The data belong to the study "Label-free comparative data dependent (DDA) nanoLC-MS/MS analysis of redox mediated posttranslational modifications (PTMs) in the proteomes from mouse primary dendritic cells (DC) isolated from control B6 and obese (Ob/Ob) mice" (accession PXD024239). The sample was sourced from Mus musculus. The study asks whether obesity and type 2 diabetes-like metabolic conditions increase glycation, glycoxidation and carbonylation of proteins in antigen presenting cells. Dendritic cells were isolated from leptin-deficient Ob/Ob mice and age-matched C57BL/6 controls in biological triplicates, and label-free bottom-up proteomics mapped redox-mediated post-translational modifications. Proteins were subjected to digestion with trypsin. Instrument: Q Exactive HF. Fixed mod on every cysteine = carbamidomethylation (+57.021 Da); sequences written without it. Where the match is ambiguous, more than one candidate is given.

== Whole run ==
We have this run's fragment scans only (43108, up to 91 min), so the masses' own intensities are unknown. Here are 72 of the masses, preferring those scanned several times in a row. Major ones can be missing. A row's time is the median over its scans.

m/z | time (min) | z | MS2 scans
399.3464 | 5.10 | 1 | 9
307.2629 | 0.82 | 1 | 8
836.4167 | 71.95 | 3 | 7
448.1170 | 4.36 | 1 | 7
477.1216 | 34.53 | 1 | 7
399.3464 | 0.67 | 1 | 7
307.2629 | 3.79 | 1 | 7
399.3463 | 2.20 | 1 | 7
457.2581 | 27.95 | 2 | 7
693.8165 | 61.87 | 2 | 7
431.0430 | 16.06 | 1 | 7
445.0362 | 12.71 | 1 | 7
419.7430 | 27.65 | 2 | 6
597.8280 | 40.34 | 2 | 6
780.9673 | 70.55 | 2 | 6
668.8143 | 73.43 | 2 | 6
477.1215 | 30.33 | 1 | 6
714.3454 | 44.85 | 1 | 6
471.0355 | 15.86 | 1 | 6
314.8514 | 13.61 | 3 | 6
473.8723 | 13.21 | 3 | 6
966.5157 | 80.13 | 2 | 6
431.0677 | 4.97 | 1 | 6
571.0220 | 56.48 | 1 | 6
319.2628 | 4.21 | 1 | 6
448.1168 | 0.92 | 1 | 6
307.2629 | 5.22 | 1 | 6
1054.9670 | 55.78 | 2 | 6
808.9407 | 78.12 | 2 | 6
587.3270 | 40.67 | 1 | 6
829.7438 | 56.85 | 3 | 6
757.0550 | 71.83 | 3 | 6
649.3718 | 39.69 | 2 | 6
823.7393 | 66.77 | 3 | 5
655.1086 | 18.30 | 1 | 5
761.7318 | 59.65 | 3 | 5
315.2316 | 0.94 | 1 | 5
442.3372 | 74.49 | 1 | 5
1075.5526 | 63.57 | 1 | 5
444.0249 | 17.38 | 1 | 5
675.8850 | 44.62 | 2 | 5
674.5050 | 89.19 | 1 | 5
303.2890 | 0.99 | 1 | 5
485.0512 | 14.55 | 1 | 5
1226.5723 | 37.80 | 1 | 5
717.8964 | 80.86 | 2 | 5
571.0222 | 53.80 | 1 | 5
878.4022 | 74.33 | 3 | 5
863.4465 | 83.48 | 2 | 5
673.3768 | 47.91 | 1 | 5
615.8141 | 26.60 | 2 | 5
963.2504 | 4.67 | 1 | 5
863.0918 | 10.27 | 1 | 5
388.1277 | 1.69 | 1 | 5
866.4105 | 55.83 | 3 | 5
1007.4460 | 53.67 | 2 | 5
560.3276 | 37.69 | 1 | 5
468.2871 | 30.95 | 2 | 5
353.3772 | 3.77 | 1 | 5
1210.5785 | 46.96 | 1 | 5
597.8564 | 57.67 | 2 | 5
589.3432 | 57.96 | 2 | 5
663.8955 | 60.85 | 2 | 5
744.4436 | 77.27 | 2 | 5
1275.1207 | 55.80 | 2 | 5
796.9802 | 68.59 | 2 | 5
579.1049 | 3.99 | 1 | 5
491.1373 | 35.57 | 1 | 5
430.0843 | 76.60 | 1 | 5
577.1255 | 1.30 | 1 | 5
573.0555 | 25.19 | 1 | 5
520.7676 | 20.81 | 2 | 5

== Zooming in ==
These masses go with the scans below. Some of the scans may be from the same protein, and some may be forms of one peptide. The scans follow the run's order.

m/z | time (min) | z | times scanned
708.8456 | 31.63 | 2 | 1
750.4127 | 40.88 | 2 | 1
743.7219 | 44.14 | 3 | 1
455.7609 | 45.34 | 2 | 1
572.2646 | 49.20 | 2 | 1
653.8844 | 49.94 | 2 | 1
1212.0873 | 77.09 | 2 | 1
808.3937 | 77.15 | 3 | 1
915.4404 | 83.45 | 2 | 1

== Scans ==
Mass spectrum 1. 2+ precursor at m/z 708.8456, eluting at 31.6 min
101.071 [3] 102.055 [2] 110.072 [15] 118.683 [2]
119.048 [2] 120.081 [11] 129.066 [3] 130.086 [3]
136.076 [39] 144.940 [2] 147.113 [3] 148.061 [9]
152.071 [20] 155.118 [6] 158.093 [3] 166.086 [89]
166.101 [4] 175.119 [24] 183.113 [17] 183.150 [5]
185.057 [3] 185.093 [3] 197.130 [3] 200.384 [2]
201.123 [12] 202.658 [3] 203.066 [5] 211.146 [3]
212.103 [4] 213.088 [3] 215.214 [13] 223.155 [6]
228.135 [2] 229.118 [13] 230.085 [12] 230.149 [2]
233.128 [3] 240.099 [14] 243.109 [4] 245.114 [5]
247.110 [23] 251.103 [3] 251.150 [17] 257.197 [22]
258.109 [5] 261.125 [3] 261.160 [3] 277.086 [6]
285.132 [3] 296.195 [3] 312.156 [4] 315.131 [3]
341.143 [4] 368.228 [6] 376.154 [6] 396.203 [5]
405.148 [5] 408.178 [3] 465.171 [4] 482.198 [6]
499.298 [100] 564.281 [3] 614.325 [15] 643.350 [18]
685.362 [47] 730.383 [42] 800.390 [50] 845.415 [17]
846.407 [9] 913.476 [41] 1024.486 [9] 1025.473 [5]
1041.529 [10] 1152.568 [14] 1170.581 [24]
Best hit: VM[Oxidation]EQLDADGGPLR (prob. 0.99)
Source protein: Copine-1 (Cpne1, Q8C166)
Assignments:
  101.071 imm(Q)
  102.055 imm(E)
  158.093 y1-17
  175.119 y1
  183.113 b2-64
  183.150 int(PL-28)
  201.123 int(LD-28)
  211.146 int(PL)
  212.103 int(GGP)
  229.118 int(LD)
  240.099 int(EQ-18)
  247.110 b2
  258.109 int(EQ)
  277.086 int(M[Oxidation]E)
  312.156 b3-64
  368.228 y3-17
  376.154 b3
  499.298 y5
  614.325 y6
  685.362 y7
  800.390 y8
  913.476 y9
  1041.529 y10
  1152.568 y11-18
  1170.581 y11

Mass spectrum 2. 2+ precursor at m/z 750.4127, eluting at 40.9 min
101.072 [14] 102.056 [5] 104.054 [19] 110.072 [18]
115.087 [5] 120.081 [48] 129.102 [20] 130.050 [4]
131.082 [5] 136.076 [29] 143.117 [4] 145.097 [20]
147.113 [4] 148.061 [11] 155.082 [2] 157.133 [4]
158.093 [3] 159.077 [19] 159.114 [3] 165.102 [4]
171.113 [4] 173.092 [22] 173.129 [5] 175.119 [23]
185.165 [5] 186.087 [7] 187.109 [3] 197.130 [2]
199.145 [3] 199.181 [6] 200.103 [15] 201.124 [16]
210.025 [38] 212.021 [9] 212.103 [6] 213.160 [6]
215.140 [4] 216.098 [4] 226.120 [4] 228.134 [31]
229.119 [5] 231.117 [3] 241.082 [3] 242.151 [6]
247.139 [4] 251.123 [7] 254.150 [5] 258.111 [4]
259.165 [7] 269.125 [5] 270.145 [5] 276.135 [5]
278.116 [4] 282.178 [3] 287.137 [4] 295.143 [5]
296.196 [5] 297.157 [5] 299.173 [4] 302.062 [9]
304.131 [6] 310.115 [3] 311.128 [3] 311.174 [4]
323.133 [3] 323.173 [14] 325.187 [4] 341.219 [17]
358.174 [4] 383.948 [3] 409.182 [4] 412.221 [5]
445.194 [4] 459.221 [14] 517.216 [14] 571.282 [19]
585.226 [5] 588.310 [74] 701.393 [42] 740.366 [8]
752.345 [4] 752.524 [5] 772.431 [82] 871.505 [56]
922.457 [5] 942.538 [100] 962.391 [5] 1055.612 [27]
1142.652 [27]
Best hit: SAAQSLAVALPSQTR (prob. 0.99)
Source protein: Pleiotropic regulator 1 (Plrg1, Q922V4)
Assignments:
  101.072 imm(Q)
  131.082 a2
  143.117 int(AV-28)
  158.093 y1-17
  159.077 b2
  171.113 int(AV)
  173.129 int(SL-28)
  175.119 y1
  200.103 int(AQ)
  201.124 int(SL)
  212.103 b3-18
  216.098 int(QS)
  242.151 int(AVA)
  269.125 int(AQS-18)
  287.137 int(AQS)
  358.174 b4
  571.282 y5-17
  588.310 y5
  701.393 y6
  772.431 y7
  871.505 y8
  942.538 y9
  1055.612 y10
  1142.652 y11

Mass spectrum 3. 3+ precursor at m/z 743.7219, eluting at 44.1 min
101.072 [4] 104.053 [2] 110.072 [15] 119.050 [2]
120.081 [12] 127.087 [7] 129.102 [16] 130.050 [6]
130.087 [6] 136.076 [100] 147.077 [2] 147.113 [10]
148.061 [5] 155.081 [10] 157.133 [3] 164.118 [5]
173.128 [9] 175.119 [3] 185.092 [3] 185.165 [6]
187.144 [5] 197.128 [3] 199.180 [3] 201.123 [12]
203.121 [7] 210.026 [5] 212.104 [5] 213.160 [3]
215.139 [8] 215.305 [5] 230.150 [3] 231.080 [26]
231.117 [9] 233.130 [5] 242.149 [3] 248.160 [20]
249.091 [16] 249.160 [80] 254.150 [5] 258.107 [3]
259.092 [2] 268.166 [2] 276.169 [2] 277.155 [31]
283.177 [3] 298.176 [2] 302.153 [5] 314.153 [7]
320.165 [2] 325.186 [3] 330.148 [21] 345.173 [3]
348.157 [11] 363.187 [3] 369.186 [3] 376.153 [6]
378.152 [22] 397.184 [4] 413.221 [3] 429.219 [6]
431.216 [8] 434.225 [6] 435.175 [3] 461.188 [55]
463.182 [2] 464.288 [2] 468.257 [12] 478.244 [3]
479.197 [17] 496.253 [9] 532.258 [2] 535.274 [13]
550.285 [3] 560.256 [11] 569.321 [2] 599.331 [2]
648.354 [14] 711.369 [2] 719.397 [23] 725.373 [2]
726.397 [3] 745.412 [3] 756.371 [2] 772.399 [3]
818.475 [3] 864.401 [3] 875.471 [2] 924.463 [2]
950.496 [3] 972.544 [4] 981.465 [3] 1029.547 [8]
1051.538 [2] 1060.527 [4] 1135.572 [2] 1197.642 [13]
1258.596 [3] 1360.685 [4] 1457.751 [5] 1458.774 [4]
Best hit: YLVTGTHPYPAGPGVALTADTK (prob. 0.99)
Source protein: Pleiotropic regulator 1 (Plrg1, Q922V4)
Assignments:
  110.072 imm(H)
  127.087 int(GP-28)
  129.102 y1-18
  130.087 y1-17
  136.076 imm(Y)
  147.113 y1
  155.081 int(GP)
  173.128 int(VT-28)
  185.165 int(LV-28)
  187.144 int(LT-28)
  197.128 int(LT-18)
  201.123 int(VT)
  212.104 int(GPG)
  213.160 int(LV)
  215.139 int(LT)
  230.150 y2-18
  248.160 y2
  249.160 a2
  254.150 int(PGV)
  277.155 b2
  325.186 int(PGVA)
  345.173 y3-18
  363.187 y3
  397.184 int(TGTH)
  434.225 y4
  535.274 y5
  599.331 y13^2
  648.354 y6
  719.397 y7
  772.399 b7
  818.475 y8
  875.471 y9
  972.544 y10
  1029.547 y11
  1197.642 y13
  1360.685 y14
  1457.751 y15

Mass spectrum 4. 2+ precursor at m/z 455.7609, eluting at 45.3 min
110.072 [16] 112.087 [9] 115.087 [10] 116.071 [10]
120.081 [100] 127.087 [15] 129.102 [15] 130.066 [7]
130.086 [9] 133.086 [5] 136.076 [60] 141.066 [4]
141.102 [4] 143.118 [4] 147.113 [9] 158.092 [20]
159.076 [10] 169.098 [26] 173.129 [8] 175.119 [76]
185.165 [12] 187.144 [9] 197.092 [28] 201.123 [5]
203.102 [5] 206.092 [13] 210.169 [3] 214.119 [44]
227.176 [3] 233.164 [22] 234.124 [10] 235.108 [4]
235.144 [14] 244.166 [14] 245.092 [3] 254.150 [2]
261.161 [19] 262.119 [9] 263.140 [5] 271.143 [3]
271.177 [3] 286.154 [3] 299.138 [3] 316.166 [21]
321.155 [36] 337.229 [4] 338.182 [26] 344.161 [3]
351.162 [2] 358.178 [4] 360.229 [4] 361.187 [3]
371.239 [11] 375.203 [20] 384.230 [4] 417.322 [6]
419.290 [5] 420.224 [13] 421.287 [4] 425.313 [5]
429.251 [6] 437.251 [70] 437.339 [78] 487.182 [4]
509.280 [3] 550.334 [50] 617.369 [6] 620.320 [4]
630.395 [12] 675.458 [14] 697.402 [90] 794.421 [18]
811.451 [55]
Best hit: VNFLVYR (prob. 0.99)
Source protein: F-box-like/WD repeat-containing protein TBL1XR1 (Tbl1xr1, Q8BHJ5) (or a close relative)
Assignments:
  112.087 imm(R-17)
  120.081 imm(F)
  136.076 imm(Y)
  158.092 y1-17
  175.119 y1
  197.092 b2-17
  214.119 b2
  233.164 int(FL-28)
  234.124 int(NF-28)
  235.144 int(VY-28)
  261.161 int(FL)
  262.119 int(NF)
  263.140 int(VY)
  321.155 y2-17
  338.182 y2
  344.161 b3-17
  360.229 int(FLV)
  361.187 b3
  375.203 int(NFL)
  420.224 y3-17
  437.251 y3
  550.334 y4
  697.402 y5
  794.421 y6-17
  811.451 y6

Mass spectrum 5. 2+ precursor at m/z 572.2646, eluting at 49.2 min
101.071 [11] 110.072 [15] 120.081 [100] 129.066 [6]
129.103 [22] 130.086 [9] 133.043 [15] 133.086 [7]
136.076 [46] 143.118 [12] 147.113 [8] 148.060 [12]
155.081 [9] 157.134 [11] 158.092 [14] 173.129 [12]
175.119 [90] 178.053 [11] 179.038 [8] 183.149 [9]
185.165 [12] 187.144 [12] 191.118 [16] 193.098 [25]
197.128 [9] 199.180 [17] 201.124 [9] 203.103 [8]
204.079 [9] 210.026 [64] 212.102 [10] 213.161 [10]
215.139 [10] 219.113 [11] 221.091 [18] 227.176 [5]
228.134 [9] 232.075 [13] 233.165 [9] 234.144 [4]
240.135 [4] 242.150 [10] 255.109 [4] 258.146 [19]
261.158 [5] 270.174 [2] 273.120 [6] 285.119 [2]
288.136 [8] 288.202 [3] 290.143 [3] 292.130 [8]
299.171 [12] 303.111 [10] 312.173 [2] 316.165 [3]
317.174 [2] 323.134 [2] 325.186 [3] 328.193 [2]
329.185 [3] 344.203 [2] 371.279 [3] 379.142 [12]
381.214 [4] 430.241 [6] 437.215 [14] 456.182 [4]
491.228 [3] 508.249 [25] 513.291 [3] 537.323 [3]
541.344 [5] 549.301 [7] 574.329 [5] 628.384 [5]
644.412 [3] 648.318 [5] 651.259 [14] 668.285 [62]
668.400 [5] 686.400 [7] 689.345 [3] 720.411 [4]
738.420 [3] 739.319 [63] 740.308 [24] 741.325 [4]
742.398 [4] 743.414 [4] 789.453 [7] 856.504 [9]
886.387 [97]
Best hit: SGIFACAFDR (prob. 0.99)
Source protein: Pleiotropic regulator 1 (Plrg1, Q922V4)
Assignments:
  120.081 imm(F)
  133.043 imm(C(cam))
  158.092 y1-17
  175.119 y1
  191.118 int(FA-28)
  204.079 int(AC-28)
  219.113 int(FA)
  232.075 int(AC)
  233.165 int(IF-28)
  240.135 b3-18
  258.146 b3
  261.158 int(IF)
  273.120 y2-17
  290.143 y2
  303.111 int(ACA)
  379.142 int(FAC)
  437.215 y3
  491.228 y4-17
  508.249 y4
  651.259 y5-17
  668.285 y5
  739.319 y6
  886.387 y7

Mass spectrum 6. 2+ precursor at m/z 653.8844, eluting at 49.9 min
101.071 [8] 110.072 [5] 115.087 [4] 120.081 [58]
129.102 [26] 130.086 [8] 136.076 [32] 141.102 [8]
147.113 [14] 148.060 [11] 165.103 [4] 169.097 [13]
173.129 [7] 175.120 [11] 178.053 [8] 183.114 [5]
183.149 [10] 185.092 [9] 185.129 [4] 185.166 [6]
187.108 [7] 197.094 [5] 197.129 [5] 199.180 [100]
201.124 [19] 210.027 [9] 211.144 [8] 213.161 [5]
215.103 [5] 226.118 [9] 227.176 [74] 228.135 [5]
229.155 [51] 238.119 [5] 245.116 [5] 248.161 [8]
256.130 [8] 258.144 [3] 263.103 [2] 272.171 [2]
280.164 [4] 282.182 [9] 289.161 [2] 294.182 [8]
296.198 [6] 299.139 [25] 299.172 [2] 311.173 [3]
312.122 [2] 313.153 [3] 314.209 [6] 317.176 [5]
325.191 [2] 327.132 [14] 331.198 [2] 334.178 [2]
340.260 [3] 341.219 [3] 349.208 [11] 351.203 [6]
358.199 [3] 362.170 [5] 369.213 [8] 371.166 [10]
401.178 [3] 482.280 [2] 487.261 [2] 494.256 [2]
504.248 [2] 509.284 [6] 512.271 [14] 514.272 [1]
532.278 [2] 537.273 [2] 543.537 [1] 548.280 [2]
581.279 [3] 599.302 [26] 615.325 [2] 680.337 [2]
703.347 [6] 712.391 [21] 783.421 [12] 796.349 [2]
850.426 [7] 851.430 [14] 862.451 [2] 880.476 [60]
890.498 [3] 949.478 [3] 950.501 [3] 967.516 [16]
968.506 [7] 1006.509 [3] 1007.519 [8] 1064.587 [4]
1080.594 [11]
Best hit: ILLSPALSYTTK (prob. 0.99)
Source protein: Protein polybromo-1 (Pbrm1, Q8BSQ9)
Assignments:
  129.102 y1-18
  130.086 y1-17
  136.076 imm(Y)
  141.102 int(PA-28)
  147.113 y1
  169.097 int(PA)
  173.129 int(LS-28)
  183.114 int(LS-18)
  185.092 int(SP)
  185.129 int(AL)
  199.180 a2
  201.124 int(LS)
  227.176 b2
  238.119 int(SPA-18)
  248.161 y2
  256.130 int(SPA)
  282.182 int(PAL)
  296.198 int(LLS-18)
  314.209 int(LLS)
  331.198 y3-18
  340.260 b3
  349.208 y3
  369.213 int(LSPA)
  494.256 y4-18
  512.271 y4
  532.278 int(PALSY)
  599.302 y5
  712.391 y6
  783.421 y7
  880.476 y8
  967.516 y9
  1080.594 y10

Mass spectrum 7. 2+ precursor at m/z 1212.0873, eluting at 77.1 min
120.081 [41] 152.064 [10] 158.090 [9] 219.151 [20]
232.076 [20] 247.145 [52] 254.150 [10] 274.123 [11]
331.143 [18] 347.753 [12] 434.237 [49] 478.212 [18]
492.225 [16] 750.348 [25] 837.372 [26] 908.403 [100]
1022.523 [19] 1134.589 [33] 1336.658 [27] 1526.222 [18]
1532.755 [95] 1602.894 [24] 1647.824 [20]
Best hit: VFICAWNPVSDLLASGSGDSTAR (prob. 0.90)
Source protein: F-box-like/WD repeat-containing protein TBL1XR1 (Tbl1xr1, Q8BHJ5) (or a close relative)
Assignments:
  120.081 imm(F)
  158.090 y1-17
  219.151 a2
  232.076 int(CA)
  247.145 b2
  274.123 int(IC)
  434.237 y4
  750.348 y8
  837.372 y9
  908.403 y10
  1134.589 y12
  1336.658 y14
  1532.755 y16

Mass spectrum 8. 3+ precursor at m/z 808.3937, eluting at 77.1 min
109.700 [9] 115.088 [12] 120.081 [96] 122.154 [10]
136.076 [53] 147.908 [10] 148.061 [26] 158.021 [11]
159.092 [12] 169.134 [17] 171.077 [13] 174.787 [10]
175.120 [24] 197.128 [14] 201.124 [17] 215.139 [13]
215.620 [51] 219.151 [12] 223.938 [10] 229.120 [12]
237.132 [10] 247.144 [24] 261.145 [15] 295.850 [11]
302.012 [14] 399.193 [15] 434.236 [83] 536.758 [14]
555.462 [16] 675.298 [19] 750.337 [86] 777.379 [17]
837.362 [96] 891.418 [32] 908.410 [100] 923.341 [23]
Same neutral mass as scan 7, in a different charge state and at about the same time. Recurring here: that scan's b2, y4, y8, y9 and y10.
Best hit: VFICAWNPVSDLLASGSGDSTAR (prob. 0.90)
Source protein: F-box-like/WD repeat-containing protein TBL1XR1 (Tbl1xr1, Q8BHJ5) (or a close relative)
Assignments:
  120.081 imm(F)
  159.092 imm(W)
  169.134 int(PV-28)
  175.120 y1
  197.128 int(PV)
  201.124 int(DL-28)
  219.151 a2
  229.120 int(DL)
  247.144 b2
  434.236 y4
  675.298 y7-18
  750.337 y8
  777.379 b6
  837.362 y9
  891.418 b7
  908.410 y10

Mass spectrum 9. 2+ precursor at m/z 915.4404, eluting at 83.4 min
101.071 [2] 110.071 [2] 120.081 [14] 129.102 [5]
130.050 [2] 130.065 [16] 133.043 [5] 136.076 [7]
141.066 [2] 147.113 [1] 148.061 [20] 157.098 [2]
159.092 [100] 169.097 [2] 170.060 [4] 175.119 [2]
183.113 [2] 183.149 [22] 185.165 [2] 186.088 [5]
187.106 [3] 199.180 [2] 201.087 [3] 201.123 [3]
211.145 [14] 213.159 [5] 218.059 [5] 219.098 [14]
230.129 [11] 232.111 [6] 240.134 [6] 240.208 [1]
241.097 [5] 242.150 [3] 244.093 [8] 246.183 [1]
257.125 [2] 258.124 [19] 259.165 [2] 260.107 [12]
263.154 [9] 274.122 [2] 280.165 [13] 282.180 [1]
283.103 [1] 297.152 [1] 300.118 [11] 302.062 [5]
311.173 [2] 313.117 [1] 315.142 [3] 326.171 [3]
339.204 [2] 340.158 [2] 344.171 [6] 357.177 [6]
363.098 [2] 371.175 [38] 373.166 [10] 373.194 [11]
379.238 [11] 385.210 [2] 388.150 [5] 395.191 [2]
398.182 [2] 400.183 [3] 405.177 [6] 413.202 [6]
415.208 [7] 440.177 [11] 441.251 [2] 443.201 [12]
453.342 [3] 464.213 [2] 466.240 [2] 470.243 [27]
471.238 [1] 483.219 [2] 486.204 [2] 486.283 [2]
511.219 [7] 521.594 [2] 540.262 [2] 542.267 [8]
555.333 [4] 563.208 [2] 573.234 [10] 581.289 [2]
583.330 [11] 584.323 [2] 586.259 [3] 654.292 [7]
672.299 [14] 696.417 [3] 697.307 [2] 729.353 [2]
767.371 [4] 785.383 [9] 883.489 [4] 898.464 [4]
Best hit: SDPLCVLLQDVGGAWAE (prob. 0.99)
Source protein: Copine-1 (Cpne1, Q8C166)
Assignments:
  101.071 imm(Q)
  130.050 y1-18
  133.043 imm(C(cam))
  148.061 y1
  159.092 imm(W)
  186.088 int(GGA)
  201.087 y2-18
  219.098 y2
  300.118 b3
  315.142 int(GAW)
  326.171 int(DPL)
  357.177 int(LQD)
  371.175 int(PLC)
  385.210 a4
  395.191 b4-18
  400.183 int(QDVG)
  405.177 y3
  413.202 b4
  470.243 int(PLCV)
  486.204 int(DPLC)
  573.234 b5
  583.330 int(PLCVL)
  654.292 b6-18
  672.299 b6
  767.371 b7-18
  785.383 b7
  898.464 b8

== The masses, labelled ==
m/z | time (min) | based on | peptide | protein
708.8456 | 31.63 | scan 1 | VM[Oxidation]EQLDADGGPLR | Cpne1
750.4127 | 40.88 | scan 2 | SAAQSLAVALPSQTR | Plrg1
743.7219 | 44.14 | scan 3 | YLVTGTHPYPAGPGVALTADTK | Plrg1
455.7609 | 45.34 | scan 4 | VNFLVYR | Tbl1xr1 (or a close relative)
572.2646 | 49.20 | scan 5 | SGIFACAFDR | Plrg1
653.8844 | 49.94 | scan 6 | ILLSPALSYTTK | Pbrm1
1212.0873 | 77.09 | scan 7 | VFICAWNPVSDLLASGSGDSTAR | Tbl1xr1 (or a close relative)
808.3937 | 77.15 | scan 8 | VFICAWNPVSDLLASGSGDSTAR | Tbl1xr1 (or a close relative)
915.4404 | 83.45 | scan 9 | SDPLCVLLQDVGGAWAE | Cpne1

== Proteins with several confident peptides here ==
- Scans 1 and 9: 2 peptides of Copine-1 (Cpne1, Q8C166). These scans cover residues 26-42 and 456-468 of its 536 residues.
- Scans 2, 3 and 5: 3 peptides of Pleiotropic regulator 1 (Plrg1, Q922V4). These scans cover residues 92-113, 121-135 and 462-471 of its 513 residues.
- Scans 4, 7 and 8: 2 peptides of F-box-like/WD repeat-containing protein TBL1XR1 (Tbl1xr1, Q8BHJ5). These scans cover residues 8-14 and 172-194 of its 514 residues. Each could also come from a close relative.